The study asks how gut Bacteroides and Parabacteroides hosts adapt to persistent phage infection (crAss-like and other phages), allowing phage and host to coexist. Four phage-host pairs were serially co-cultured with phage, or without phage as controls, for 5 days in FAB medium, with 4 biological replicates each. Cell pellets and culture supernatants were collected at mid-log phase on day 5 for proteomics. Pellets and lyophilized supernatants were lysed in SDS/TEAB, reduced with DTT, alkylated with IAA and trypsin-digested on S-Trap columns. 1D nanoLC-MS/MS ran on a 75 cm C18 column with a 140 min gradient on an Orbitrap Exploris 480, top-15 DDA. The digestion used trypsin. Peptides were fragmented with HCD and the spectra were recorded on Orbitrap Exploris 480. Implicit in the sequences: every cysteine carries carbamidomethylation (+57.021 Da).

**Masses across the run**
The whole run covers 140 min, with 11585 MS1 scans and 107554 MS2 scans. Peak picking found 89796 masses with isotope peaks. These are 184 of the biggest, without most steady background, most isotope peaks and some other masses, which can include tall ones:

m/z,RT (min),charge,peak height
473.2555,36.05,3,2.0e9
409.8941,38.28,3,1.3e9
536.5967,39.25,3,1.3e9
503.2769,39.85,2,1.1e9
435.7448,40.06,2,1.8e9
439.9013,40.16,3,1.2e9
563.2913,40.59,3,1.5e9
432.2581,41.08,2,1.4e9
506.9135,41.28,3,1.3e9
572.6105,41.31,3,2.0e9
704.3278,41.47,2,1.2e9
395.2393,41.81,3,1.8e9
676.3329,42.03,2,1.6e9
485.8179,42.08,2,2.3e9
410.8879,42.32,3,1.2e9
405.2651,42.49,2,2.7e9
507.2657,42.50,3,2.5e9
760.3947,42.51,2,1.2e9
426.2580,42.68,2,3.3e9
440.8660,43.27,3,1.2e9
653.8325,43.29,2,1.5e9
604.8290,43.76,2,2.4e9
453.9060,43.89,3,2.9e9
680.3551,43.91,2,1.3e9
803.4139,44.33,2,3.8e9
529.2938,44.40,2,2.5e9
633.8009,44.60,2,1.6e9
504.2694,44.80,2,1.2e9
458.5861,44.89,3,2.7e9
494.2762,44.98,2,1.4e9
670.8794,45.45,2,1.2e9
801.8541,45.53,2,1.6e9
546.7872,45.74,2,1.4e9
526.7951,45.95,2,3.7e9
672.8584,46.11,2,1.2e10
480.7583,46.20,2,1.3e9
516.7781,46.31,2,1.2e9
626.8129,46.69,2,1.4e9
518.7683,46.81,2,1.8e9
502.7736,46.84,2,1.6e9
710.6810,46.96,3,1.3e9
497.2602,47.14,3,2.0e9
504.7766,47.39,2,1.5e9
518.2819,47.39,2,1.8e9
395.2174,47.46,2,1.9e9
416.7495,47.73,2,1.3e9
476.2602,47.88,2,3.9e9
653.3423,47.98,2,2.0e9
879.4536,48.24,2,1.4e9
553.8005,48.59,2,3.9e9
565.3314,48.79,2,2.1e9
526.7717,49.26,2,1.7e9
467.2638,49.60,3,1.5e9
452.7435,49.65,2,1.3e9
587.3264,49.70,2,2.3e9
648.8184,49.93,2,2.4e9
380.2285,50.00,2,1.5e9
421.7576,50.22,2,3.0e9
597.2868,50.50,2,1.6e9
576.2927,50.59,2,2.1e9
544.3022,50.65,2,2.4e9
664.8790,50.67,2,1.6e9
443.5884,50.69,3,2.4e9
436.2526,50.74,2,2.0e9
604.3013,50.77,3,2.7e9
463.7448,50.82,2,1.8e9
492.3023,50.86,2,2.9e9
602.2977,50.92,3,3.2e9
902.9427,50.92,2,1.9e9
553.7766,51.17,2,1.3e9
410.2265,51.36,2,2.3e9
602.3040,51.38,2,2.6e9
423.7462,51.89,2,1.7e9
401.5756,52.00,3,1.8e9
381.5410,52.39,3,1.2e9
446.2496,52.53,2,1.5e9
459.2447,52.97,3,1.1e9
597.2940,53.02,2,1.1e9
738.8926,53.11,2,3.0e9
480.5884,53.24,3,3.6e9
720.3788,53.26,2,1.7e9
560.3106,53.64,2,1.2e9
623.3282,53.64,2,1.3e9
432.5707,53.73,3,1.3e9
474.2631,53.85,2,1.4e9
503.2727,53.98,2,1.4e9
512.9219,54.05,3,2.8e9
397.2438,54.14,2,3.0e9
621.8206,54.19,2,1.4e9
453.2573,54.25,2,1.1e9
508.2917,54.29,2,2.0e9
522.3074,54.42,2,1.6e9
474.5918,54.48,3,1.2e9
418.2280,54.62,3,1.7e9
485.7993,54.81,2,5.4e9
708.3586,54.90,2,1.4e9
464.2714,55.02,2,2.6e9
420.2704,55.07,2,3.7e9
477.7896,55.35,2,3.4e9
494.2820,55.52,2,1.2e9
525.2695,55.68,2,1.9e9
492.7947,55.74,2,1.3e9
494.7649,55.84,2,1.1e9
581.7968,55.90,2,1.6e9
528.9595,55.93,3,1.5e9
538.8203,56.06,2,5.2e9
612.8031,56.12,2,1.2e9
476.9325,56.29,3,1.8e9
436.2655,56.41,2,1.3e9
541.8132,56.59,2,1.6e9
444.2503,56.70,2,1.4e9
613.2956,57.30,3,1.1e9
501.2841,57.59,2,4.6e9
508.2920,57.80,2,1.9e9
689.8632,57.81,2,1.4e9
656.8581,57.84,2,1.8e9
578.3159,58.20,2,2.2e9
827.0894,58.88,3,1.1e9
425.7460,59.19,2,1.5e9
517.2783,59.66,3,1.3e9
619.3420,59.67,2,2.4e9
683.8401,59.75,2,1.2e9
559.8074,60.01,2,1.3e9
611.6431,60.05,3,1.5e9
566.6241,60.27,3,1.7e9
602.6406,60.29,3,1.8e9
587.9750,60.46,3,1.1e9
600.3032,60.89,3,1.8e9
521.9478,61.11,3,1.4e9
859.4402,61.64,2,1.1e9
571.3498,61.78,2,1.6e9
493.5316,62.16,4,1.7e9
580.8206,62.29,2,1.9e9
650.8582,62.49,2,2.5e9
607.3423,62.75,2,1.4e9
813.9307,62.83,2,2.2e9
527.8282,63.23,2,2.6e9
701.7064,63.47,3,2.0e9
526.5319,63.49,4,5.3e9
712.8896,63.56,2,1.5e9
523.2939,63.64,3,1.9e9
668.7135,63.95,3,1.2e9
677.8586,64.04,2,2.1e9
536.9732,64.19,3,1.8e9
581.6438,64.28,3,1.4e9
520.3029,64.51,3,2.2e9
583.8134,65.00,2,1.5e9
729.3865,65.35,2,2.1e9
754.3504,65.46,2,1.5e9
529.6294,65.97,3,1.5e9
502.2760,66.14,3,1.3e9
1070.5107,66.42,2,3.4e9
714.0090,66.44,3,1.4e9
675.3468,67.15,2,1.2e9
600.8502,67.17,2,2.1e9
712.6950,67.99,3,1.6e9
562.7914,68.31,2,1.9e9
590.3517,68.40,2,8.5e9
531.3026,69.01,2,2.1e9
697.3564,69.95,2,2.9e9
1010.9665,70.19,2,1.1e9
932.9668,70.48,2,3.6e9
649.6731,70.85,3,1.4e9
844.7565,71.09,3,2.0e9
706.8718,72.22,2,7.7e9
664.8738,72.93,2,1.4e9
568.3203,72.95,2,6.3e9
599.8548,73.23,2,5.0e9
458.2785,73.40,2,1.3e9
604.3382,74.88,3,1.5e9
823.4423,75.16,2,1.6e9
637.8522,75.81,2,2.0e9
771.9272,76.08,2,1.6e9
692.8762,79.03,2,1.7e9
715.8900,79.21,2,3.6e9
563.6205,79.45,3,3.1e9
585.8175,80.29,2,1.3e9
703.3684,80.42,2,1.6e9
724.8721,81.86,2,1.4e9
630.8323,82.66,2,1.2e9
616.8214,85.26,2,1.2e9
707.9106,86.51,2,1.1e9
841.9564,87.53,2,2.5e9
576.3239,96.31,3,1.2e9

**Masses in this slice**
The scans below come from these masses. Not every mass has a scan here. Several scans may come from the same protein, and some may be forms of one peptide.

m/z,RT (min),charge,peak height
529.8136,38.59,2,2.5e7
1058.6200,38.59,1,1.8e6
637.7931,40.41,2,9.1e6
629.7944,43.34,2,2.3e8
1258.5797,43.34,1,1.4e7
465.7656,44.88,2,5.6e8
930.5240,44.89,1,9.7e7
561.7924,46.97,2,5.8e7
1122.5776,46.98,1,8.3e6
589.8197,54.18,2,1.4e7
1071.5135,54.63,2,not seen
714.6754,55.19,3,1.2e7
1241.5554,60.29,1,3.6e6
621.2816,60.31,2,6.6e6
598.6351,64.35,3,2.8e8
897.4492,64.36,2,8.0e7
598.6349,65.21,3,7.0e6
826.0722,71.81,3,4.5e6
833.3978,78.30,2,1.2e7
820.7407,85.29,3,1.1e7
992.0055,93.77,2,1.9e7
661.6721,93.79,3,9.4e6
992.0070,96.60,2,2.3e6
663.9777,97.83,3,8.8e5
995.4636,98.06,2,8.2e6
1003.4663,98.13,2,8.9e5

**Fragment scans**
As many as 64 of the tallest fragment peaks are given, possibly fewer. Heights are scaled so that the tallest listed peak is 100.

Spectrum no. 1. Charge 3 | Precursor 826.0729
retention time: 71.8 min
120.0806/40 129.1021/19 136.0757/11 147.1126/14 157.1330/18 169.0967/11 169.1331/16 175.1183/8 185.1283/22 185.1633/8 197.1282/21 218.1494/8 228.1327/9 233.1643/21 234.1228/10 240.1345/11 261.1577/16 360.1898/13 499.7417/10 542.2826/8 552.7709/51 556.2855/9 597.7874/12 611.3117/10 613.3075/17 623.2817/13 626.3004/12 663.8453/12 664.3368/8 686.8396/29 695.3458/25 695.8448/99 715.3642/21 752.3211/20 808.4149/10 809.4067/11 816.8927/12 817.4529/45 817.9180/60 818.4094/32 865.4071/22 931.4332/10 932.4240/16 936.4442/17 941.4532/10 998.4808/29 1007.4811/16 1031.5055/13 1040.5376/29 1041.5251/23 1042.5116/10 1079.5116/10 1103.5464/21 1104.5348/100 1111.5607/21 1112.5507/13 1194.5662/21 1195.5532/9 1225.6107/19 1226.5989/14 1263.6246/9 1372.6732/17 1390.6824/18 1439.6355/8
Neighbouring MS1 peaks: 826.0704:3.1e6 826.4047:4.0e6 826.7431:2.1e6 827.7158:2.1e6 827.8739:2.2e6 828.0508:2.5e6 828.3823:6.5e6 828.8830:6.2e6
Rank 1: LAASKEDPEGINFPAALEAM(+15.99)GSNK 99%
Source protein: DUF5017 domain-containing protein (DWZ32_12155, A0AB37MBX6, Bacteroides intestinalis)
Identified fragments: 147.1126 y1, 261.1577 y2, 623.2817 y6, 752.3211 y7, 865.4071 y8, 936.4442 y9, 1007.4811 y10, 1104.5348 y11, 552.7709 y11(2+), 626.3004 y12(2+), 185.1283 b2, 715.3642 b7, 941.4532 b9, 998.4808 b10, 499.7417 b10(2+), 1111.5607 b11, 556.2855 b11(2+), 1225.6107 b12, 613.3075 b12(2+), 1372.6732 b13, 686.8396 b13(2+), 129.1021 y1-18, 1040.5376 y11-64, 157.1330 a2, 169.0967 internal PA, 228.1327 internal IN, 240.1345 internal PAA, 120.0806 imm F

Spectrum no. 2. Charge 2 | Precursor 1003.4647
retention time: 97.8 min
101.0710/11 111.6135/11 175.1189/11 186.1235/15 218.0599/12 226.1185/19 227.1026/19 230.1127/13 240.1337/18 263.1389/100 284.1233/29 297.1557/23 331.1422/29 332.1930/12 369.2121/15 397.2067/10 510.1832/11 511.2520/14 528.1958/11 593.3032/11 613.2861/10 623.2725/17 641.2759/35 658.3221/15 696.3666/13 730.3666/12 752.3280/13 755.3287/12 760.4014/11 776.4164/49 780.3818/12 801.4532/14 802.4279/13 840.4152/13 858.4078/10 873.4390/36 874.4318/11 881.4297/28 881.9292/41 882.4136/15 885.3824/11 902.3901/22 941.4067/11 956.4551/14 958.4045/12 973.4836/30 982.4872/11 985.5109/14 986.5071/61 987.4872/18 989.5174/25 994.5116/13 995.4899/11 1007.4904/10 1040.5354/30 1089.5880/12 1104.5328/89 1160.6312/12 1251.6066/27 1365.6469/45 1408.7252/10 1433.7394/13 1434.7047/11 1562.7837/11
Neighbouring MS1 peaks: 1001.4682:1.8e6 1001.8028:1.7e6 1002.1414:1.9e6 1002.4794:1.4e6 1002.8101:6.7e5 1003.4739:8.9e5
Against scan 1, this peptide measures about 470.28 Da lighter. Shared peaks include that scan's y6, y7, y10 and y11. Shifted by that mass: scan 1's b10 to 528.1958 (b5 here), b11 to 641.2759 (b6 here), b12 to 755.3287 (b7 here), b13 to 902.3901 (b8 here).
Rank 1: EDPEGINFPAALEAM(+15.99)GSNK 90%
Source protein: DUF5017 domain-containing protein (DWZ32_12155, A0AB37MBX6, Bacteroides intestinalis)
Identified fragments: 623.2725 y6, 752.3280 y7, 1007.4904 y10, 1104.5328 y11, 1251.6066 y12, 1365.6469 y13, 881.4297 y17(2+), 528.1958 b5, 641.2759 b6, 755.3287 b7, 902.3901 b8, 1040.5354 y11-64, 510.1832 b5-18, 613.2861 a6, 240.1337 internal PAA, 284.1233 internal PEG, 397.2067 internal PEGI, 511.2520 internal PEGIN, 658.3221 internal PEGINF, 881.9292 y17(2+) iso1

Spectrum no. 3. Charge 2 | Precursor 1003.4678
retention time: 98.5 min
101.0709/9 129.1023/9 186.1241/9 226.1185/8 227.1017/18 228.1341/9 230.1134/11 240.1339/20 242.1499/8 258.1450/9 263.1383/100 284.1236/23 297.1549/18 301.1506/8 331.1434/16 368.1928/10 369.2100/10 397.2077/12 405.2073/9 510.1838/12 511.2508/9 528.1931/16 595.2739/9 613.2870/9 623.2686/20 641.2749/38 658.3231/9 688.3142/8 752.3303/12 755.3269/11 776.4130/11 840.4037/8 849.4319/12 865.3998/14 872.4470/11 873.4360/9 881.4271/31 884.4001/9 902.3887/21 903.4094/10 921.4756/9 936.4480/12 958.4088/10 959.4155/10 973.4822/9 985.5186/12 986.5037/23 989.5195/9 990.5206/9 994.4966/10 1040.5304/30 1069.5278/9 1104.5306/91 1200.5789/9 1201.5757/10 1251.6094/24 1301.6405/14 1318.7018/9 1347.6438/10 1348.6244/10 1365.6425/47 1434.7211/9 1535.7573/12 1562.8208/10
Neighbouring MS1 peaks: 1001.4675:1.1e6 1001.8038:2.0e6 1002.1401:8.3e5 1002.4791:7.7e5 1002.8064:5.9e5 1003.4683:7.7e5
The same precursor as scan 2. Shared peaks include that scan's b6, b7, b8, y7, y11, y12, y13 and y17(2+).
Rank 1: EDPEGINFPAALEAM(+15.99)GSNK 90%
Source protein: DUF5017 domain-containing protein (DWZ32_12155, A0AB37MBX6, Bacteroides intestinalis)
Identified fragments: 405.2073 y4, 752.3303 y7, 865.3998 y8, 936.4480 y9, 1104.5306 y11, 1251.6094 y12, 1365.6425 y13, 1535.7573 y15, 881.4271 y17(2+), 528.1931 b5, 641.2749 b6, 755.3269 b7, 902.3887 b8, 129.1023 y1-18, 872.4470 y9-64, 1040.5304 y11-64, 1301.6405 y13-64, 1347.6438 y13-18, 1348.6244 y13-17, 849.4319 y17-64(2+), 510.1838 b5-18, 623.2686 b6-18, 613.2870 a6, 240.1339 internal PAA, 284.1236 internal PEG, 397.2077 internal PEGI, 511.2508 internal PEGIN, 658.3231 internal PEGINF

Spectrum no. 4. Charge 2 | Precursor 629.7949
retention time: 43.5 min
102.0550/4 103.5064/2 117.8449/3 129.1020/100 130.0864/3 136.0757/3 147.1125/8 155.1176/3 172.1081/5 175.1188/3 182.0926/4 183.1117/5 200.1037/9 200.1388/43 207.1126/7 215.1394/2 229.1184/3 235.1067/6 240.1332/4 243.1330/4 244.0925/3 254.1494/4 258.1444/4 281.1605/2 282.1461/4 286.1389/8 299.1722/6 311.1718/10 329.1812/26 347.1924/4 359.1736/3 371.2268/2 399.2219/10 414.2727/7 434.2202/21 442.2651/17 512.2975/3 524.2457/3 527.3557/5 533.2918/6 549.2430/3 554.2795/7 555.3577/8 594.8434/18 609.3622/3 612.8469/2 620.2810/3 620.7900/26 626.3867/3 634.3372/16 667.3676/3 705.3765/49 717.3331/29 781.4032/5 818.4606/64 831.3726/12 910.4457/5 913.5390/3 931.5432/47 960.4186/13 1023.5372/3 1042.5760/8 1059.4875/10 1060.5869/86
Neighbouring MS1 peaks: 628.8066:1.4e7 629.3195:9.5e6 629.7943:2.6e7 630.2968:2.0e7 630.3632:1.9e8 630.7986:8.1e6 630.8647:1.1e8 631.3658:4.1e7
Rank 1: QAVENPADGAMR 99%
Source protein: DUF5017 domain-containing protein (DWZ32_12155, A0AB37MBX6, Bacteroides intestinalis)
Identified fragments: 175.1188 y1, 434.2202 y4, 549.2430 y5, 620.2810 y6, 717.3331 y7, 359.1736 y7(2+), 831.3726 y8, 960.4186 y9, 1059.4875 y10, 200.1037 b2, 299.1722 b3, 182.0926 b2-18, 281.1605 b3-18, 282.1461 b3-17, 524.2457 b5-18, 172.1081 a2, 620.7900 precursor-18(2+), 102.0550 imm E
Probable co-eluting peptide: AKEIIATVSAEK (2+), giving 147.1125 y1, 200.1388 b2, 329.1812 b3, 347.1924 y3, 442.2651 b4, 533.2918 y5, 626.3867 b6, 634.3372 y6, 705.3765 y7, 818.4606 y8, 913.5390 b9, 931.5432 y9, 1060.5869 y10

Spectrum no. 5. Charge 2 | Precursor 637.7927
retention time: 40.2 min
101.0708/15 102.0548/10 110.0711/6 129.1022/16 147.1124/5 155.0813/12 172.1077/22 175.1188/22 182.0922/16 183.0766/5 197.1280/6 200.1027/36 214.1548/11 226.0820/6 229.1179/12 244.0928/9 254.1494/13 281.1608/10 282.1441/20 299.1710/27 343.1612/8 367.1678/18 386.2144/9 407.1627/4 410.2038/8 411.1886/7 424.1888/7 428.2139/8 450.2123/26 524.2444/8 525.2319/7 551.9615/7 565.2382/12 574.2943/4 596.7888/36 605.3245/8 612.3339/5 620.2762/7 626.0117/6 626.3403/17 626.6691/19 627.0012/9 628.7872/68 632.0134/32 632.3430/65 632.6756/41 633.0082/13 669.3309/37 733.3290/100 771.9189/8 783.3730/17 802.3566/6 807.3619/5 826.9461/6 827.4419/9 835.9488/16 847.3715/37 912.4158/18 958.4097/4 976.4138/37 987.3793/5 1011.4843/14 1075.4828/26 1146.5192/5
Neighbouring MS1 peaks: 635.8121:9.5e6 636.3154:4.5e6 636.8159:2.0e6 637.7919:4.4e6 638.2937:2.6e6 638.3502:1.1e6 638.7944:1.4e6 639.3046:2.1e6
Relative to scan 4, this peptide measures about 16.00 Da heavier. Recurring here: scan 4's b2, b3 and y1. Moved by the same mass, divided by the ion's charge: that scan's y4 to 450.2123, y5 to 565.2382, y7 to 733.3290, y7(2+) to 367.1678, y8 to 847.3715.
Rank 1: QAVENPADGAM(+15.99)R 99%
Source protein: DUF5017 domain-containing protein (DWZ32_12155, A0AB37MBX6, Bacteroides intestinalis)
Identified fragments: 175.1188 y1, 450.2123 y4, 565.2382 y5, 733.3290 y7, 367.1678 y7(2+), 847.3715 y8, 424.1888 y8(2+), 976.4138 y9, 1075.4828 y10, 1146.5192 y11, 200.1027 b2, 299.1710 b3, 428.2139 b4, 386.2144 y4-64, 669.3309 y7-64, 783.3730 y8-64, 912.4158 y9-64, 958.4097 y9-18, 1011.4843 y10-64, 182.0922 b2-18, 183.0766 b2-17, 281.1608 b3-18, 282.1441 b3-17, 410.2038 b4-18, 411.1886 b4-17, 524.2444 b5-18, 525.2319 b5-17, 807.3619 b8-18, 101.0708 a1, 172.1077 a2, 628.7872 precursor-18(2+), 226.0820 internal EN-18, 229.1179 internal VE, 244.0928 internal EN, 343.1612 internal VEN, 102.0548 imm E

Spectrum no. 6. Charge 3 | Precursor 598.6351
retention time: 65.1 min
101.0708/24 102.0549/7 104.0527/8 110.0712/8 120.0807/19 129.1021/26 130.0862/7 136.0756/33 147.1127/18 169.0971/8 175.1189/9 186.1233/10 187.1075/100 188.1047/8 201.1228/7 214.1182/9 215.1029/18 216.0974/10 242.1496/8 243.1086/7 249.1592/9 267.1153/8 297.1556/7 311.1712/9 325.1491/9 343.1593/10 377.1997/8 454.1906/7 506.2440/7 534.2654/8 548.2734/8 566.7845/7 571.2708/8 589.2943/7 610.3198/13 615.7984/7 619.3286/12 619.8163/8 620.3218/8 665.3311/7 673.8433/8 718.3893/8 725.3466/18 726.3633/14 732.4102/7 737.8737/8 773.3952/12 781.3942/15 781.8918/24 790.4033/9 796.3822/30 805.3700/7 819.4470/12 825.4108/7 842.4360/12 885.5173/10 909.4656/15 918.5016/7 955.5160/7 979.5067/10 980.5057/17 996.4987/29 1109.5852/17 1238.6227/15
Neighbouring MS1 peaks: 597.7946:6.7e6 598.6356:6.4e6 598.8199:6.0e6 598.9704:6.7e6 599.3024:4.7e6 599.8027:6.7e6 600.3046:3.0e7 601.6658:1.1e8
Rank 1: DVQNVELSLADGDYKK 99%
Source protein: DUF5017 domain-containing protein (DWZ32_12155, A0AB37MBX6, Bacteroides intestinalis)
Identified fragments: 147.1127 y1, 610.3198 y5, 725.3466 y6, 796.3822 y7, 909.4656 y8, 996.4987 y9, 1109.5852 y10, 1238.6227 y11, 619.8163 y11(2+), 790.4033 y14(2+), 215.1029 b2, 343.1593 b3, 129.1021 y1-18, 130.0862 y1-17, 781.3942 y14-18(2+), 781.8918 y14-17(2+), 325.1491 b3-18, 980.5057 b9-18, 187.1075 a2, 186.1233 internal NV-28, 201.1228 internal LS, 214.1182 internal NV, 243.1086 internal QN, 101.0708 imm Q, 102.0549 imm E, 136.0756 imm Y, 620.3218 y11(2+) iso1

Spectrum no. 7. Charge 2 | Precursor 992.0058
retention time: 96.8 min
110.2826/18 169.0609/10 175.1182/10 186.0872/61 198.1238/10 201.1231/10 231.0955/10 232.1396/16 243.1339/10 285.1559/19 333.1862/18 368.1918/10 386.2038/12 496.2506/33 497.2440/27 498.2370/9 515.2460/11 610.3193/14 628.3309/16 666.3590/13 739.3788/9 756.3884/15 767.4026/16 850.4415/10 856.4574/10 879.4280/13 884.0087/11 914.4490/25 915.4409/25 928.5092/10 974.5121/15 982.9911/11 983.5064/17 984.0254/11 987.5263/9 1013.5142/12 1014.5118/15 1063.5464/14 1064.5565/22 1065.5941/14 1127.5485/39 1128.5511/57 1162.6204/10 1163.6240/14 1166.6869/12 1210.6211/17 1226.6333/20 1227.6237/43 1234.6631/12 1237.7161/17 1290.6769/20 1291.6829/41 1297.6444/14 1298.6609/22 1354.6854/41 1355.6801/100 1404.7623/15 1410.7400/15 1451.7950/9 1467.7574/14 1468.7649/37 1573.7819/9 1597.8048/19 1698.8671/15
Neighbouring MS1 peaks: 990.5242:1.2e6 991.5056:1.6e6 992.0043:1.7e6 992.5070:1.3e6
Rank 1: GQVTELGAVNVM(+15.99)TGIYTGR isolated at M+1 90%
Source protein: Phosphoenolpyruvate carboxykinase (ATP) (pckA, A0A6N2V4I3, Bacteroides intestinalis)
Identified fragments: 175.1182 y1, 232.1396 y2, 333.1862 y3, 496.2506 y4, 666.3590 y6, 767.4026 y7, 914.4490 y8, 1013.5142 y9, 1127.5485 y10, 1226.6333 y11, 1297.6444 y12, 1354.6854 y13, 1467.7574 y14, 186.0872 b2, 285.1559 b3, 386.2038 b4, 515.2460 b5, 628.3309 b6, 756.3884 b8, 850.4415 y8-64, 1063.5464 y10-64, 1162.6204 y11-64, 1290.6769 y13-64, 169.0609 b2-17, 368.1918 b4-18, 497.2440 b5-18, 610.3193 b6-18, 1298.6609 b13-18, 1355.6801 b14-18, 1468.7649 b15-18, 982.9911 precursor-17(2+), 201.1231 internal VT, 231.0955 internal TE, 243.1339 internal EL, 1014.5118 y9 iso1, 1064.5565 y10-64 iso1, 1128.5511 y10 iso1, 1163.6240 y11-64 iso1, 1291.6829 y13-64 iso1

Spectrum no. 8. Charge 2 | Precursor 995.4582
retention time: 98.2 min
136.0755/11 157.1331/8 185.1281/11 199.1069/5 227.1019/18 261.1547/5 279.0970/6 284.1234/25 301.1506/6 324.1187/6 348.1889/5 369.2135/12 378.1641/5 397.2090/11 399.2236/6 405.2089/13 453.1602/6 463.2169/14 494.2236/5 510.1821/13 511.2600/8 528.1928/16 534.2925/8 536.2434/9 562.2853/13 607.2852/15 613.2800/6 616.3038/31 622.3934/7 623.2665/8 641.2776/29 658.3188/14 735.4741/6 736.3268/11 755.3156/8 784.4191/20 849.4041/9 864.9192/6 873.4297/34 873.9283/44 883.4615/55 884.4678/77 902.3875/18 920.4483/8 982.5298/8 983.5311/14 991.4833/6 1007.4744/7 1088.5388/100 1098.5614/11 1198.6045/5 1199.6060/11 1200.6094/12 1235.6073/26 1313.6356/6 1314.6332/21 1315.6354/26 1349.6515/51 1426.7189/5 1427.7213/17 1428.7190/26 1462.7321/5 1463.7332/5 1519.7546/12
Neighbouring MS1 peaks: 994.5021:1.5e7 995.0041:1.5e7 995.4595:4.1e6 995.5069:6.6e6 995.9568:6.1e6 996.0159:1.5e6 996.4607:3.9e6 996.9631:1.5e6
Relative to scan 2, the neutral mass is about 16.01 Da lighter. Shared peaks include that scan's b5, b6, b7 and b8. Moved by the same mass: scan 2's y7 to 736.3268, y10 to 991.4833, y11 to 1088.5388, y12 to 1235.6073, y13 to 1349.6515.
Rank 1: EDPEGINFPAALEAMGSNK 90%
Source protein: DUF5017 domain-containing protein (DWZ32_12155, A0AB37MBX6, Bacteroides intestinalis)
Identified fragments: 261.1547 y2, 348.1889 y3, 405.2089 y4, 536.2434 y5, 607.2852 y6, 736.3268 y7, 849.4041 y8, 920.4483 y9, 991.4833 y10, 1088.5388 y11, 1235.6073 y12, 1349.6515 y13, 1462.7321 y14, 1519.7546 y15, 873.4297 y17(2+), 528.1928 b5, 641.2776 b6, 755.3156 b7, 902.3875 b8, 864.9192 y17-17(2+), 324.1187 b3-18, 453.1602 b4-18, 510.1821 b5-18, 623.2665 b6-18, 613.2800 a6, 199.1069 internal PE-28, 227.1019 internal PE, 284.1234 internal PEG, 397.2090 internal PEGI, 658.3188 internal PEGINF, 873.9283 y17(2+) iso1, 1463.7332 y14 iso1
Probable co-eluting peptide: ALYDVLDTDVPGLPQSER (2+), giving 185.1281 b2, 463.2169 b4, 562.2853 b5, 616.3038 y5, 883.4615 y8, 982.5298 y9, 1198.6045 y11, 1313.6356 y12, 1426.7189 y13

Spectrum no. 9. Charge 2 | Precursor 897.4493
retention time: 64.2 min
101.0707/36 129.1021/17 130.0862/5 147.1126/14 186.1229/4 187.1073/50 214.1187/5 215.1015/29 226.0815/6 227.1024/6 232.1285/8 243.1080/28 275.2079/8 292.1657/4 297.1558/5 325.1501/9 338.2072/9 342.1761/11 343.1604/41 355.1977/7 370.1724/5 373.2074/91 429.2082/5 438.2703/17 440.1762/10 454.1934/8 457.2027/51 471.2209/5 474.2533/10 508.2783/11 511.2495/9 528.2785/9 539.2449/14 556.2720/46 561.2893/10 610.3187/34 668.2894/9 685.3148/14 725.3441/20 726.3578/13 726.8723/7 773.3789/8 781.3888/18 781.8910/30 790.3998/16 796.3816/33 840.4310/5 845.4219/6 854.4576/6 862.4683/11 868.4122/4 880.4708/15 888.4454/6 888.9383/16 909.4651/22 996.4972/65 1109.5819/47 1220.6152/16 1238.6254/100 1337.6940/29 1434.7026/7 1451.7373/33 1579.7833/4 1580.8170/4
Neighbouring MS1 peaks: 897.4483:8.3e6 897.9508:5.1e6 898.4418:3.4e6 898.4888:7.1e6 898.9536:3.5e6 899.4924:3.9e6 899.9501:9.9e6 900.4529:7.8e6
Same neutral mass as scan 6, at another charge. The peaks in common include that scan's y5, y6, y7, y8, y9, y10, y11 and y14(2+).
Rank 1: DVQNVELSLADGDYKK 99%
Source protein: DUF5017 domain-containing protein (DWZ32_12155, A0AB37MBX6, Bacteroides intestinalis)
Identified fragments: 147.1126 y1, 275.2079 y2, 438.2703 y3, 610.3187 y5, 725.3441 y6, 796.3816 y7, 909.4651 y8, 996.4972 y9, 1109.5819 y10, 1238.6254 y11, 1337.6940 y12, 1451.7373 y13, 1579.7833 y14, 790.3998 y14(2+), 215.1015 b2, 343.1604 b3, 457.2027 b4, 556.2720 b5, 685.3148 b6, 129.1021 y1-18, 130.0862 y1-17, 1220.6152 y11-18, 1434.7026 y13-17, 781.3888 y14-18(2+), 781.8910 y14-17(2+), 325.1501 b3-18, 440.1762 b4-17, 539.2449 b5-17, 668.2894 b6-17, 187.1073 a2, 429.2082 a4, 528.2785 a5, 888.4454 precursor-18(2+), 888.9383 precursor-17(2+), 186.1229 internal NV-28, 214.1187 internal NV, 243.1080 internal QN, 292.1657 internal YK, 342.1761 internal VQN, 471.2209 internal QNVE, 101.0707 imm Q

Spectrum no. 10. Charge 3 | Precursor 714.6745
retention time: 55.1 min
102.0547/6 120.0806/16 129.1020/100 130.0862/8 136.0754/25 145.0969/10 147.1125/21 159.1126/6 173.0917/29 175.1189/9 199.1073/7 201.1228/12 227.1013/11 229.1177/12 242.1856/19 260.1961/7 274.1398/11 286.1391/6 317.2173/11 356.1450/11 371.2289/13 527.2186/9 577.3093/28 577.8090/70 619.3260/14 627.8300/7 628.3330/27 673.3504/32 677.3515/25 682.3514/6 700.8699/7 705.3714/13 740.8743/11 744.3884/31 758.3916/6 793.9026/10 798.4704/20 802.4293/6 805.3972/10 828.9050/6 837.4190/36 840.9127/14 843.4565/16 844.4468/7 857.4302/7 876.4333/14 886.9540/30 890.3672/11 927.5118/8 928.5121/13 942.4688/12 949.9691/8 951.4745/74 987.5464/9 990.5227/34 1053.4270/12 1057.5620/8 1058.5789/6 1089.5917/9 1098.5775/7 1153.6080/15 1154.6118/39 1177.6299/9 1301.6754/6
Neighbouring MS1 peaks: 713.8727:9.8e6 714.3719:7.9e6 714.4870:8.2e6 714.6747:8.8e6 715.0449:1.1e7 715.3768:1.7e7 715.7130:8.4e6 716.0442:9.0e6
Rank 1: VSGM(+15.99)AAEGGNYVFVAPDKEGK 99%
Source protein: DUF5017 domain-containing protein (DWZ32_12155, A0AB37MBX6, Bacteroides intestinalis)
Identified fragments: 147.1125 y1, 673.3504 y6, 744.3884 y7, 843.4565 y8, 990.5227 y9, 1089.5917 y10, 740.8743 y14(2+), 805.3972 y15(2+), 840.9127 y16(2+), 876.4333 y17(2+), 890.3672 b10, 1053.4270 b11, 129.1020 y1-18, 130.0862 y1-17, 159.1126 a2, 102.0547 imm E, 120.0806 imm F, 136.0754 imm Y
Probable co-eluting peptide: LKEVSADVENAGKQEIDGLK (3+), giving 242.1856 b2, 260.1961 y2, 317.2173 y3, 371.2289 b3, 802.4293 y7, 987.5464 y9, 1058.5789 y10, 1301.6754 y12

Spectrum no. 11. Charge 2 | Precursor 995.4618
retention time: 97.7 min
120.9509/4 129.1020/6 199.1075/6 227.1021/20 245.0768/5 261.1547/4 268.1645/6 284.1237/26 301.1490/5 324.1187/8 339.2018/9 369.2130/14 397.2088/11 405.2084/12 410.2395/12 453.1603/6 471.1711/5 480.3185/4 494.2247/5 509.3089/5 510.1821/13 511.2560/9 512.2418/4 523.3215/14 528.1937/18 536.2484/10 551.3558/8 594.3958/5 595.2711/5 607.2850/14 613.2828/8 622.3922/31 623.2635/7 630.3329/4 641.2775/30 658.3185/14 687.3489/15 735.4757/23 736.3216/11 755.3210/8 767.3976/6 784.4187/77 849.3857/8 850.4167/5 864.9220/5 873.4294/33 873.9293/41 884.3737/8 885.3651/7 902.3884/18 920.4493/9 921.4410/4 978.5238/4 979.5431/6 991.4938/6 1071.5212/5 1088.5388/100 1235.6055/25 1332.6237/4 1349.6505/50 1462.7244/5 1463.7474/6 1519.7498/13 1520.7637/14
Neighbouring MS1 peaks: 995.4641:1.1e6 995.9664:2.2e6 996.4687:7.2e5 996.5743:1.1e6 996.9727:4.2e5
The same precursor as scan 8 and at about the same time. Recurring here: that scan's y9, y10, y11, y12, y13, y14, y15 and y17(2+).
Rank 1: EDPEGINFPAALEAMGSNK 99%
Source protein: DUF5017 domain-containing protein (DWZ32_12155, A0AB37MBX6, Bacteroides intestinalis)
Identified fragments: 261.1547 y2, 405.2084 y4, 536.2484 y5, 607.2850 y6, 736.3216 y7, 920.4493 y9, 991.4938 y10, 1088.5388 y11, 1235.6055 y12, 1349.6505 y13, 1462.7244 y14, 1519.7498 y15, 873.4294 y17(2+), 245.0768 b2, 471.1711 b4, 528.1937 b5, 641.2775 b6, 755.3210 b7, 902.3884 b8, 129.1020 y1-18, 1071.5212 y11-17, 1332.6237 y13-17, 864.9220 y17-17(2+), 324.1187 b3-18, 453.1603 b4-18, 510.1821 b5-18, 623.2635 b6-18, 884.3737 b8-18, 885.3651 b8-17, 613.2828 a6, 199.1075 internal PE-28, 227.1021 internal PE, 284.1237 internal PEG, 397.2088 internal PEGI, 658.3185 internal PEGINF, 873.9293 y17(2+) iso1, 1520.7637 y15 iso1

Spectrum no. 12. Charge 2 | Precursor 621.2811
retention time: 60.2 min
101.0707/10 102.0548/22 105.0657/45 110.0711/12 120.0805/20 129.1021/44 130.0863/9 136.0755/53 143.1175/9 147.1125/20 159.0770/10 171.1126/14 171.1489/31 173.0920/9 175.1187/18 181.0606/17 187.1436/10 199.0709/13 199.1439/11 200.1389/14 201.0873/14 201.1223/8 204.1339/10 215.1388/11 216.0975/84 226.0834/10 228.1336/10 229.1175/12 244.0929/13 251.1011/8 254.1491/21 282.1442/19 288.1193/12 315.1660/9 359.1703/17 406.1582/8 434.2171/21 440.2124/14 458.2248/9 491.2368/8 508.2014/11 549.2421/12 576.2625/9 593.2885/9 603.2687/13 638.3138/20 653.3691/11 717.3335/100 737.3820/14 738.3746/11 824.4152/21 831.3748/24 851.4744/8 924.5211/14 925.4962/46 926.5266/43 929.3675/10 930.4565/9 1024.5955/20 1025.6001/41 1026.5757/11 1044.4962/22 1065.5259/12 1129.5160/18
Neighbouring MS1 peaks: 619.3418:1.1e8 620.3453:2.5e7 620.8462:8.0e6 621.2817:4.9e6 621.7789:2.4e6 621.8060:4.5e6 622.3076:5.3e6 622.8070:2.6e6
Compared with scan 4, the neutral mass is about 17.03 Da lighter. Shared peaks include that scan's y1, y4, y5, y7, y7(2+) and y8. Shifted by that mass: that scan's b3 to 282.1442.
Rank 1: (-17.03)-QAVENPADGAMR 99%
Source protein: DUF5017 domain-containing protein (DWZ32_12155, A0AB37MBX6, Bacteroides intestinalis)
Identified fragments: 175.1187 y1, 434.2171 y4, 549.2421 y5, 717.3335 y7, 359.1703 y7(2+), 831.3748 y8, 282.1442 b3, 508.2014 b5-17, 254.1491 a3, 101.0707 imm Q, 102.0548 imm E
Probable co-eluting peptide: IGM(+15.99)TSVFSAEGK (2+), giving 147.1125 y1, 171.1126 b2, 204.1339 y2, 638.3138 y6, 737.3820 y7, 824.4152 y8, 1129.5160 y11

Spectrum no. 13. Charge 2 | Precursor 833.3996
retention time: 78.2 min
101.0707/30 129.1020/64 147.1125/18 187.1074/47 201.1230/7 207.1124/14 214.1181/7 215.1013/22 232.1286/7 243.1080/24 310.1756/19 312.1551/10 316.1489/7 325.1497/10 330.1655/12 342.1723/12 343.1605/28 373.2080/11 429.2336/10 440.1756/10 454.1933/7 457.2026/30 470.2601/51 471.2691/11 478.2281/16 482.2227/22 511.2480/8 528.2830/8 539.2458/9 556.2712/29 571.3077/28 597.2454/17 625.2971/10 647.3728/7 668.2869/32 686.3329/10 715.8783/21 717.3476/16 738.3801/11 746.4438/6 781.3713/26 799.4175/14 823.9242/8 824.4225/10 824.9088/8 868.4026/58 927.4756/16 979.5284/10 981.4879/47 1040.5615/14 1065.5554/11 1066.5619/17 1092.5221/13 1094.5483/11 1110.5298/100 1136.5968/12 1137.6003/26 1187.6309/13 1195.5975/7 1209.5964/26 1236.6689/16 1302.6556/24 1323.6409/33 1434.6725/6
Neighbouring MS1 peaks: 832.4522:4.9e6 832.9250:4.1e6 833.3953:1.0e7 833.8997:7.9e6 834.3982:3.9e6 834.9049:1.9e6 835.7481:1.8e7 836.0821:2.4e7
Compared with scan 6, the neutral mass is about 128.10 Da lighter. Recurring here: scan 6's b2, b3 and y1. Moved by the same mass: scan 6's y5 to 482.2227 (y4 here), y6 to 597.2454 (y5 here), y7 to 668.2869 (y6 here), y8 to 781.3713 (y7 here), y9 to 868.4026 (y8 here).
Rank 1: DVQNVELSLADGDYK 99%
Source protein: DUF5017 domain-containing protein (DWZ32_12155, A0AB37MBX6, Bacteroides intestinalis)
Identified fragments: 147.1125 y1, 310.1756 y2, 482.2227 y4, 597.2454 y5, 668.2869 y6, 781.3713 y7, 868.4026 y8, 981.4879 y9, 1110.5298 y10, 1209.5964 y11, 1323.6409 y12, 215.1013 b2, 343.1605 b3, 457.2026 b4, 556.2712 b5, 129.1020 y1-18, 1092.5221 y10-18, 1434.6725 y13-17, 717.3476 y13-18(2+), 325.1497 b3-18, 440.1756 b4-17, 539.2458 b5-17, 187.1074 a2, 201.1230 internal LS, 214.1181 internal NV, 243.1080 internal QN, 312.1551 internal ELS-18, 330.1655 internal ELS, 429.2336 internal VELS, 101.0707 imm Q

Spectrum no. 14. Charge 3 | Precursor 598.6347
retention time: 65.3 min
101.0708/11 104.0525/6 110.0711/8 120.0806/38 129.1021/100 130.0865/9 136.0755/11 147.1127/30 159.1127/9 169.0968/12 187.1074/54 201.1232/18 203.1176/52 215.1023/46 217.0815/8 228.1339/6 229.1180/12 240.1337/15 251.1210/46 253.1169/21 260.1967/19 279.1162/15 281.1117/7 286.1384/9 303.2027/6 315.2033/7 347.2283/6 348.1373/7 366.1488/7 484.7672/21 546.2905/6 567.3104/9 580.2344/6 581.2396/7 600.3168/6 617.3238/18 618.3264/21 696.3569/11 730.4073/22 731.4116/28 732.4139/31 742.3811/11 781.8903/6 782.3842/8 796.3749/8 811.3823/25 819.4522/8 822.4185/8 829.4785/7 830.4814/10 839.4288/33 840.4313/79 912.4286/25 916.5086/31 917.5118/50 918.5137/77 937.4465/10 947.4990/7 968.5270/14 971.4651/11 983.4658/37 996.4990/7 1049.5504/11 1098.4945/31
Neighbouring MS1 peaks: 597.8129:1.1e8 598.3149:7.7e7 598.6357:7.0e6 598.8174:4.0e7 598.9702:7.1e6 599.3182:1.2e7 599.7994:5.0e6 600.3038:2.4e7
The same precursor as scan 6 and at about the same time. Shared peaks include scan 6's b2, y1, y7 and y9.
Rank 1: DVQNVELSLADGDYKK 90%
Source protein: DUF5017 domain-containing protein (DWZ32_12155, A0AB37MBX6, Bacteroides intestinalis)
Identified fragments: 147.1127 y1, 796.3749 y7, 996.4990 y9, 215.1023 b2, 129.1021 y1-18, 130.0865 y1-17, 546.2905 y10-18(2+), 781.8903 y14-17(2+), 187.1074 a2, 101.0708 imm Q, 136.0755 imm Y
Probable co-eluting peptide: FMSVLAQDGVK (2+), giving 279.1162 b2, 303.2027 y3, 366.1488 b3, 617.3238 y6, 730.4073 y7, 829.4785 y8, 916.5086 y9

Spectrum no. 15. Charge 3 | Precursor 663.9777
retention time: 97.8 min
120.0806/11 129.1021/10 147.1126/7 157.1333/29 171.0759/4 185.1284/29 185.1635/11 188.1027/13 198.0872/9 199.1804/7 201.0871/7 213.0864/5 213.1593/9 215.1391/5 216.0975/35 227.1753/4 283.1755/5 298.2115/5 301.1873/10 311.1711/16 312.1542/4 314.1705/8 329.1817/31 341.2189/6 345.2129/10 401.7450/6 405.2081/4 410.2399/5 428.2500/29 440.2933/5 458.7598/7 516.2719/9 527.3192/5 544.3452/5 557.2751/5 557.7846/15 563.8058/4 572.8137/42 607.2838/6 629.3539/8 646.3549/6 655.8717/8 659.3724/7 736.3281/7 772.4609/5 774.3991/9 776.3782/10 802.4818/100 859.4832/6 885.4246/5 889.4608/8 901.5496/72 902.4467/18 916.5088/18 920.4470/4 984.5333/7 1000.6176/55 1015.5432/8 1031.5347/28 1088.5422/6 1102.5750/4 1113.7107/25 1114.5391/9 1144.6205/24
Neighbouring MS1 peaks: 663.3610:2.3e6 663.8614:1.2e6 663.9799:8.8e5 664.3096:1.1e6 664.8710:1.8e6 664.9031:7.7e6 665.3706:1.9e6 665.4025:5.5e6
The same neutral mass as scan 11, in a different charge state and at about the same time. Recurring here: scan 11's y4, y6, y7, y9 and y11.
Rank 1: EDPEGINFPAALEAMGSNK 90%
Source protein: DUF5017 domain-containing protein (DWZ32_12155, A0AB37MBX6, Bacteroides intestinalis)
Identified fragments: 147.1126 y1, 405.2081 y4, 607.2838 y6, 736.3281 y7, 920.4470 y9, 1088.5422 y11, 129.1021 y1-18, 120.0806 imm F
Probable co-eluting peptide: NTLVVPINFLAK (2+), giving 216.0975 b2, 329.1817 b3, 428.2500 b4, 527.3192 b5, 802.4818 y7, 901.5496 y8, 1000.6176 y9

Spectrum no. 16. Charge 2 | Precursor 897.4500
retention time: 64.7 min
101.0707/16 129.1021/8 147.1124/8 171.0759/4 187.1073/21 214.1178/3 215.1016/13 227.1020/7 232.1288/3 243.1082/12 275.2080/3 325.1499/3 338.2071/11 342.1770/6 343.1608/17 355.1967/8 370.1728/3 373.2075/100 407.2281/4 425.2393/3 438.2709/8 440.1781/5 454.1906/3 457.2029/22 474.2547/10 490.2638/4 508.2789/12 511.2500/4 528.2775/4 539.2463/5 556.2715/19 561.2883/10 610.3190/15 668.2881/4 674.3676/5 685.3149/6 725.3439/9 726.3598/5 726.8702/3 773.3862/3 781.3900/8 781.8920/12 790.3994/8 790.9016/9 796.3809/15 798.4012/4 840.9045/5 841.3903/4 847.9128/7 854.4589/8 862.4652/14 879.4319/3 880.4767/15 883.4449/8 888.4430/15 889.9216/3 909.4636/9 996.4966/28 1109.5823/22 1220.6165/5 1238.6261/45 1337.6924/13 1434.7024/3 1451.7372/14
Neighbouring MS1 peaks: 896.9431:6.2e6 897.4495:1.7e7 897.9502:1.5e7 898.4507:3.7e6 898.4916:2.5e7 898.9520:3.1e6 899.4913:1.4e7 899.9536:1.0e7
Same precursor as scan 9 and at about the same time. Recurring here: that scan's y7, y8, y9, y10, y11, y12, y13 and y14(2+).
Rank 1: DVQNVELSLADGDYKK 99%
Source protein: DUF5017 domain-containing protein (DWZ32_12155, A0AB37MBX6, Bacteroides intestinalis)
Identified fragments: 147.1124 y1, 275.2080 y2, 438.2709 y3, 610.3190 y5, 725.3439 y6, 796.3809 y7, 909.4636 y8, 996.4966 y9, 1109.5823 y10, 1238.6261 y11, 1337.6924 y12, 1451.7372 y13, 790.3994 y14(2+), 215.1016 b2, 343.1608 b3, 457.2029 b4, 556.2715 b5, 685.3149 b6, 798.4012 b7, 129.1021 y1-18, 1220.6165 y11-18, 1434.7024 y13-17, 781.3900 y14-18(2+), 781.8920 y14-17(2+), 325.1499 b3-18, 440.1781 b4-17, 539.2463 b5-17, 668.2881 b6-17, 187.1073 a2, 528.2775 a5, 888.4430 precursor-18(2+), 214.1178 internal NV, 243.1082 internal QN, 342.1770 internal VQN, 101.0707 imm Q, 790.9016 y14(2+) iso1

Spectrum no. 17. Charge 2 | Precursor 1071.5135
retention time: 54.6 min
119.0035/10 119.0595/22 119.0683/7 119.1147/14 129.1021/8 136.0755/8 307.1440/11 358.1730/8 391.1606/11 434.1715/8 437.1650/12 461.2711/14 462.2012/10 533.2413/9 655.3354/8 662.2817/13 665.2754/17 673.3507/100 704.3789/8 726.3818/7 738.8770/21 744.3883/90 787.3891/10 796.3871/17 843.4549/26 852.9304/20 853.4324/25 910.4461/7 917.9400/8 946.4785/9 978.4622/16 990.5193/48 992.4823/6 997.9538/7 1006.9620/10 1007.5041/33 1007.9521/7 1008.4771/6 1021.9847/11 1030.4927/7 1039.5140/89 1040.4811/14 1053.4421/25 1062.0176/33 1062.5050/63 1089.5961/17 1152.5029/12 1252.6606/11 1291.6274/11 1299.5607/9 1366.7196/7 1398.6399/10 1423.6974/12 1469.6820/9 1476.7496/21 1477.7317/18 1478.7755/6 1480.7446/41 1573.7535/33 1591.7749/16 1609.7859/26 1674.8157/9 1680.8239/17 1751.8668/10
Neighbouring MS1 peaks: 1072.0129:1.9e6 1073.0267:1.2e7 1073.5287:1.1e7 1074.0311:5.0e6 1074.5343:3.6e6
The same neutral mass as scan 10, in a different charge state and at about the same time. Recurring here: scan 10's b11, y6, y7, y8, y9 and y10.
Rank 1: VSGM(+15.99)AAEGGNYVFVAPDKEGK 99%
Source protein: DUF5017 domain-containing protein (DWZ32_12155, A0AB37MBX6, Bacteroides intestinalis)
Identified fragments: 461.2711 y4, 673.3507 y6, 744.3883 y7, 843.4549 y8, 990.5193 y9, 1089.5961 y10, 1252.6606 y11, 1366.7196 y12, 1480.7446 y14, 1609.7859 y15, 1680.8239 y16, 1751.8668 y17, 978.4622 y19(2+), 1021.9847 y20(2+), 391.1606 b4, 462.2012 b5, 533.2413 b6, 662.2817 b7, 1053.4421 b11, 1152.5029 b12, 1299.5607 b13, 1398.6399 b14, 1469.6820 b15, 129.1021 y1-18, 655.3354 y6-18, 726.3818 y7-18, 1591.7749 y15-18, 796.3871 y15-18(2+), 1039.5140 precursor-64(2+), 1062.5050 precursor-18(2+), 136.0755 imm Y

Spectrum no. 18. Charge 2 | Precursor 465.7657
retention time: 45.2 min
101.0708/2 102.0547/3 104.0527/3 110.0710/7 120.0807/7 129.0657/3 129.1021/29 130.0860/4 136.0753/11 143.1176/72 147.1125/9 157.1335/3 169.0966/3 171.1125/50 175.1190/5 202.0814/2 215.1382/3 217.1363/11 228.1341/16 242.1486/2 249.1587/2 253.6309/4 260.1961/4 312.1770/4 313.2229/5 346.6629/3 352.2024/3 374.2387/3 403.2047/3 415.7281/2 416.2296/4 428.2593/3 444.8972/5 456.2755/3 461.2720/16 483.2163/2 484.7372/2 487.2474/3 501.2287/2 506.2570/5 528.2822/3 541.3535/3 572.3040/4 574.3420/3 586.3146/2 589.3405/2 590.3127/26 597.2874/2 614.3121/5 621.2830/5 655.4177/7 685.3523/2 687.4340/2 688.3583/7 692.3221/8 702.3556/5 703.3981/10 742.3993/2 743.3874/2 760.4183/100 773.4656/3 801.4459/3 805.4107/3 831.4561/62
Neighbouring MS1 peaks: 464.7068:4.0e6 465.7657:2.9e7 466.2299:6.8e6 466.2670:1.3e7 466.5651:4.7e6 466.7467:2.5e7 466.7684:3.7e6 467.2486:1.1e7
Rank 1: VAGLESNIK 99%
Source protein: DUF5017 domain-containing protein (DWZ32_12155, A0AB37MBX6, Bacteroides intestinalis)
Identified fragments: 147.1125 y1, 260.1961 y2, 374.2387 y3, 461.2720 y4, 590.3127 y5, 703.3981 y6, 352.2024 y6(2+), 760.4183 y7, 831.4561 y8, 416.2296 y8(2+), 171.1125 b2, 228.1341 b3, 129.1021 y1-18, 130.0860 y1-17, 572.3040 y5-18, 743.3874 y7-17, 143.1176 a2, 101.0708 internal AG-28, 129.0657 internal AG, 202.0814 internal SN, 242.1486 internal AGL, 102.0547 imm E

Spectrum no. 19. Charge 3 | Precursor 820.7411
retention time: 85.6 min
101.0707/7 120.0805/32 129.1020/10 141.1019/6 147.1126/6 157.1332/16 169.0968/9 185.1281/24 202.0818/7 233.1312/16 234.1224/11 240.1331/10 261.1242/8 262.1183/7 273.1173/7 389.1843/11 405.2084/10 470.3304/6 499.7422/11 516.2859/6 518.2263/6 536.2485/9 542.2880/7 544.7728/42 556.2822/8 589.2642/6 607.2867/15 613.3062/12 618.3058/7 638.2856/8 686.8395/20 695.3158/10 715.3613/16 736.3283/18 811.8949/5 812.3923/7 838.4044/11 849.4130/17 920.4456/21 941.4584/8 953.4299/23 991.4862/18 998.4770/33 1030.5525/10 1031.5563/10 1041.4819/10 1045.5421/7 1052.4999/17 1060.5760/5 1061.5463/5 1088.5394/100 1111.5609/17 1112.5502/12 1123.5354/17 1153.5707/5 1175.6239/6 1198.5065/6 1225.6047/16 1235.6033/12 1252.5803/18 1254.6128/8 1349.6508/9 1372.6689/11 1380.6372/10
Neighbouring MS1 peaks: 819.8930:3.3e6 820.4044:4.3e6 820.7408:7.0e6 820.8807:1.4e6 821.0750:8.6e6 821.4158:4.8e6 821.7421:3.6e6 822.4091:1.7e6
Compared with scan 1, the neutral mass is about 16.00 Da lighter. Shared peaks include that scan's b10(2+), b11, b11(2+), b12, b12(2+), b13, b13(2+) and y1. Moved by the same mass: scan 1's y6 to 607.2867, y7 to 736.3283, y8 to 849.4130, y9 to 920.4456, y10 to 991.4862.
Rank 1: LAASKEDPEGINFPAALEAMGSNK 99%
Source protein: DUF5017 domain-containing protein (DWZ32_12155, A0AB37MBX6, Bacteroides intestinalis)
Identified fragments: 147.1126 y1, 405.2084 y4, 536.2485 y5, 607.2867 y6, 736.3283 y7, 849.4130 y8, 920.4456 y9, 991.4862 y10, 1088.5394 y11, 544.7728 y11(2+), 1235.6033 y12, 618.3058 y12(2+), 1349.6508 y13, 185.1281 b2, 715.3613 b7, 941.4584 b9, 998.4770 b10, 499.7422 b10(2+), 1111.5609 b11, 556.2822 b11(2+), 1225.6047 b12, 613.3062 b12(2+), 1372.6689 b13, 686.8395 b13(2+), 129.1020 y1-18, 157.1332 a2, 141.1019 internal PA-28, 169.0968 internal PA, 202.0818 internal SN, 234.1224 internal NF-28, 240.1331 internal PAA, 262.1183 internal NF, 120.0805 imm F

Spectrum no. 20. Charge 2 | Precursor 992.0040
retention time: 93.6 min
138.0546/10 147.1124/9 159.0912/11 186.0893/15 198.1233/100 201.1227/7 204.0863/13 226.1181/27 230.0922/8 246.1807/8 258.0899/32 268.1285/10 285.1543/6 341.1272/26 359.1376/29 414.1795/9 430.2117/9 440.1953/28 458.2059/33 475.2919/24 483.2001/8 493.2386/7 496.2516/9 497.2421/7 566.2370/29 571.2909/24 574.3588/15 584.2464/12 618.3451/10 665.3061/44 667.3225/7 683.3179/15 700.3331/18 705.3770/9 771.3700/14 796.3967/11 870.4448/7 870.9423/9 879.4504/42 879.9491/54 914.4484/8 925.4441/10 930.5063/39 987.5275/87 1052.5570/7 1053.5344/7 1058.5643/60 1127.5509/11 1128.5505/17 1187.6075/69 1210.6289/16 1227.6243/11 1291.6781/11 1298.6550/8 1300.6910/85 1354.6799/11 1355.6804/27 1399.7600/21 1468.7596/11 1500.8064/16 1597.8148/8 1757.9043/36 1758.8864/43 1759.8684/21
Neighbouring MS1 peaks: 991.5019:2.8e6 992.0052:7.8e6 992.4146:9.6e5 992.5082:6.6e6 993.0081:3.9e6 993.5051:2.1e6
Rank 1: TVWGETVSASFLSPSTVSK 90%
Source protein: DUF5017 domain-containing protein (DWZ32_12155, A0AB37MBX6, Bacteroides intestinalis)
Identified fragments: 147.1124 y1, 618.3451 y6, 705.3770 y7, 1052.5570 y10, 1210.6289 y12, 201.1227 b2, 1291.6781 y13-18, 159.0912 imm W
Probable co-eluting peptide: GQVTELGAVNVM(+15.99)TGIYTGR (2+), giving 285.1543 b3, 496.2516 y4, 1127.5509 y10, 1354.6799 y13

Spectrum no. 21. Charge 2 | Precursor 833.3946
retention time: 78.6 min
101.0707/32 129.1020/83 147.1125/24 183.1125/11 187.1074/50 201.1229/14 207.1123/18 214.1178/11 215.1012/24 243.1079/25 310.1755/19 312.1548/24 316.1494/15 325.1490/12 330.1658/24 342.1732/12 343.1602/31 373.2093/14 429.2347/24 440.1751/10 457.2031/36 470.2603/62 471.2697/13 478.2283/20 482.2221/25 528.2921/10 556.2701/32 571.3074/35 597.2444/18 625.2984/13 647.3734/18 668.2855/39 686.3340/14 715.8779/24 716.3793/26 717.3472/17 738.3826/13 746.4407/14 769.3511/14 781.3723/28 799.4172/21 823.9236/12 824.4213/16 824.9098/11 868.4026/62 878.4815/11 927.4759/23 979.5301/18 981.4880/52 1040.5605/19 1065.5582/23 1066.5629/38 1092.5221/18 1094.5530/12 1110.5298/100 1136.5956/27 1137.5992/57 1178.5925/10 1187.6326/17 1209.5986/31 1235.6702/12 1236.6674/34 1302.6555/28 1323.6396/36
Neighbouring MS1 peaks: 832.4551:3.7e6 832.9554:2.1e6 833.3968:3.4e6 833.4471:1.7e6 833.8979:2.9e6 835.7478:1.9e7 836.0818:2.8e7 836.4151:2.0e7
Same precursor as scan 13 and at about the same time. Recurring here: scan 13's y5, y6, y7, y8, y9, y10, y11 and y12.
Rank 1: DVQNVELSLADGDYK 90%
Source protein: DUF5017 domain-containing protein (DWZ32_12155, A0AB37MBX6, Bacteroides intestinalis)
Identified fragments: 147.1125 y1, 310.1755 y2, 482.2221 y4, 597.2444 y5, 668.2855 y6, 781.3723 y7, 868.4026 y8, 981.4880 y9, 1110.5298 y10, 1209.5986 y11, 1323.6396 y12, 215.1012 b2, 343.1602 b3, 457.2031 b4, 556.2701 b5, 129.1020 y1-18, 1092.5221 y10-18, 717.3472 y13-18(2+), 325.1490 b3-18, 440.1751 b4-17, 187.1074 a2, 214.1178 internal NV, 243.1079 internal QN, 101.0707 imm Q
Probable co-eluting peptide: LSEVVASTMVGGATLTK (2+), giving 201.1229 b2, 330.1658 b3, 429.2347 b4, 647.3734 y7, 746.4407 y8, 1065.5582 y11, 1136.5956 y12, 1235.6702 y13

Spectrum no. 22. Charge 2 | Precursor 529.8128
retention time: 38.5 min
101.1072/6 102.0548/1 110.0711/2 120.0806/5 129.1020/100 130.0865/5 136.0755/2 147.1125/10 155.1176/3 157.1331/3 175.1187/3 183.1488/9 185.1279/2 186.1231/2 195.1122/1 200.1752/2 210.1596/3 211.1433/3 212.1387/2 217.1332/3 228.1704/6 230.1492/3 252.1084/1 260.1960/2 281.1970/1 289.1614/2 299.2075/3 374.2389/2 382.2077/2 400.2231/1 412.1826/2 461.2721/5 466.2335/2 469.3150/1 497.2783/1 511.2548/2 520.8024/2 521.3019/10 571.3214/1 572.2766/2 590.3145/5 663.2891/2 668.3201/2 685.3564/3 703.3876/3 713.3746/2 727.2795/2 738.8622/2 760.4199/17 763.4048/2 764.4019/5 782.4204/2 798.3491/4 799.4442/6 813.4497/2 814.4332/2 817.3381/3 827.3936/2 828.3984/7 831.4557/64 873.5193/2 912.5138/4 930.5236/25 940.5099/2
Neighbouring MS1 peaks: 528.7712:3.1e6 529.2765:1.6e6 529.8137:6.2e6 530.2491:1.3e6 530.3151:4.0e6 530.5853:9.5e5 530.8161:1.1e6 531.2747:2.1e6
Against scan 18, the neutral mass is about 128.09 Da heavier. Recurring here: that scan's y1, y2, y3, y4, y5, y7 and y8. Moved by the same mass: scan 18's b2 to 299.2075 (b3 here).
Rank 1: KVAGLESNIK 99%
Source protein: DUF5017 domain-containing protein (DWZ32_12155, A0AB37MBX6, Bacteroides intestinalis)
Identified fragments: 147.1125 y1, 260.1960 y2, 374.2389 y3, 461.2721 y4, 590.3145 y5, 760.4199 y7, 831.4557 y8, 930.5236 y9, 228.1704 b2, 299.2075 b3, 469.3150 b5, 400.2231 b8(2+), 912.5138 b9, 129.1020 y1-18, 130.0865 y1-17, 813.4497 y8-18, 814.4332 y8-17, 210.1596 b2-18, 211.1433 b2-17, 281.1970 b3-18, 101.1072 a1, 200.1752 a2, 521.3019 precursor-17(2+), 102.0548 imm E

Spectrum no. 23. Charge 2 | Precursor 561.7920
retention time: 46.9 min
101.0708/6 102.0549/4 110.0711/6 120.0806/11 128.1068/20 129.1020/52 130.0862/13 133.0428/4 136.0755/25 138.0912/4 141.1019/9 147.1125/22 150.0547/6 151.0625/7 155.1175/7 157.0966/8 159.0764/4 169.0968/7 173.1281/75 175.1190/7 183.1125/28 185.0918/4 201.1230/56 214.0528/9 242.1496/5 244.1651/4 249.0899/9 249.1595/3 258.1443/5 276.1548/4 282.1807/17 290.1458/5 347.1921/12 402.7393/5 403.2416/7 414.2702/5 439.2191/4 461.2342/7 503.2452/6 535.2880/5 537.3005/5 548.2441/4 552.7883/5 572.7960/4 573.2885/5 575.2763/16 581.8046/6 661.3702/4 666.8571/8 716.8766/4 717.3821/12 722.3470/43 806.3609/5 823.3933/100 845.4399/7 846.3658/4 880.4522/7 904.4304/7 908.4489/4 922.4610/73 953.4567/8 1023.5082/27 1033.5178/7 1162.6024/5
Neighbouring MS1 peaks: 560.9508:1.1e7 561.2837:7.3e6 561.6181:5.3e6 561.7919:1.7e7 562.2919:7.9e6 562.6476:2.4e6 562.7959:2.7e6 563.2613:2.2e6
Rank 1: VTVTFNNAEK 99%
Source protein: DUF5017 domain-containing protein (DWZ32_12155, A0AB37MBX6, Bacteroides intestinalis)
Identified fragments: 147.1125 y1, 276.1548 y2, 347.1921 y3, 461.2342 y4, 575.2763 y5, 722.3470 y6, 823.3933 y7, 922.4610 y8, 1023.5082 y9, 201.1230 b2, 129.1020 y1-18, 130.0862 y1-17, 258.1443 y2-18, 806.3609 y7-17, 183.1125 b2-18, 282.1807 b3-18, 173.1281 a2, 552.7883 precursor-18(2+), 102.0549 imm E, 120.0806 imm F

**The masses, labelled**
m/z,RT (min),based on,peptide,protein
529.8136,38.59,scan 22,KVAGLESNIK,DUF5017 domain-containing protein (A0AB37MBX6)
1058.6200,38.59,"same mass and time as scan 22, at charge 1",KVAGLESNIK,DUF5017 domain-containing protein (A0AB37MBX6)
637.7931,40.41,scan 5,QAVENPADGAM(+15.99)R,DUF5017 domain-containing protein (A0AB37MBX6)
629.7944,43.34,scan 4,QAVENPADGAMR,DUF5017 domain-containing protein (A0AB37MBX6)
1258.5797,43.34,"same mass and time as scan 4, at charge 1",QAVENPADGAMR,DUF5017 domain-containing protein (A0AB37MBX6)
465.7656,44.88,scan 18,VAGLESNIK,DUF5017 domain-containing protein (A0AB37MBX6)
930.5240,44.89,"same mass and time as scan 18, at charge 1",VAGLESNIK,DUF5017 domain-containing protein (A0AB37MBX6)
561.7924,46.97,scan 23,VTVTFNNAEK,DUF5017 domain-containing protein (A0AB37MBX6)
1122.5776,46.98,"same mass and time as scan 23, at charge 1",VTVTFNNAEK,DUF5017 domain-containing protein (A0AB37MBX6)
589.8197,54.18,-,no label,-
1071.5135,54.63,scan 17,VSGM(+15.99)AAEGGNYVFVAPDKEGK,DUF5017 domain-containing protein (A0AB37MBX6)
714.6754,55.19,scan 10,VSGM(+15.99)AAEGGNYVFVAPDKEGK,DUF5017 domain-containing protein (A0AB37MBX6)
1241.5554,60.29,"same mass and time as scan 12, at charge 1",(-17.03)-QAVENPADGAMR,DUF5017 domain-containing protein (A0AB37MBX6)
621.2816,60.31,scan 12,(-17.03)-QAVENPADGAMR,DUF5017 domain-containing protein (A0AB37MBX6)
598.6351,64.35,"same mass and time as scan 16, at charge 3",DVQNVELSLADGDYKK,DUF5017 domain-containing protein (A0AB37MBX6)
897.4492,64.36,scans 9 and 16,DVQNVELSLADGDYKK,DUF5017 domain-containing protein (A0AB37MBX6)
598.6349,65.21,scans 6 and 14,DVQNVELSLADGDYKK,DUF5017 domain-containing protein (A0AB37MBX6)
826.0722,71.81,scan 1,LAASKEDPEGINFPAALEAM(+15.99)GSNK,DUF5017 domain-containing protein (A0AB37MBX6)
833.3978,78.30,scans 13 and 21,DVQNVELSLADGDYK,DUF5017 domain-containing protein (A0AB37MBX6)
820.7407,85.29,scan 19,LAASKEDPEGINFPAALEAMGSNK,DUF5017 domain-containing protein (A0AB37MBX6)
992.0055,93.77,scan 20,TVWGETVSASFLSPSTVSK,DUF5017 domain-containing protein (A0AB37MBX6)
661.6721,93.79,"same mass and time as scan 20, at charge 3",TVWGETVSASFLSPSTVSK,DUF5017 domain-containing protein (A0AB37MBX6)
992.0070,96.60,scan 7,GQVTELGAVNVM(+15.99)TGIYTGR isolated at M+1,pckA
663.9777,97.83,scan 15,EDPEGINFPAALEAMGSNK,DUF5017 domain-containing protein (A0AB37MBX6)
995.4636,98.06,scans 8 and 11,EDPEGINFPAALEAMGSNK,DUF5017 domain-containing protein (A0AB37MBX6)
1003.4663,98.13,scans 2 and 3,EDPEGINFPAALEAM(+15.99)GSNK,DUF5017 domain-containing protein (A0AB37MBX6)

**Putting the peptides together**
- Scans 1, 2, 3, 4, 5, 6, 8, 9, 10, 11, 12, 13, 14, 15, 16, 17, 18, 19, 20, 21, 22 and 23: 10 peptides of DUF5017 domain-containing protein (DWZ32_12155, A0AB37MBX6, Bacteroides intestinalis). These scans cover residues 37-85, 114-123, 146-164, 171-182 and 208-228 of its 814 residues.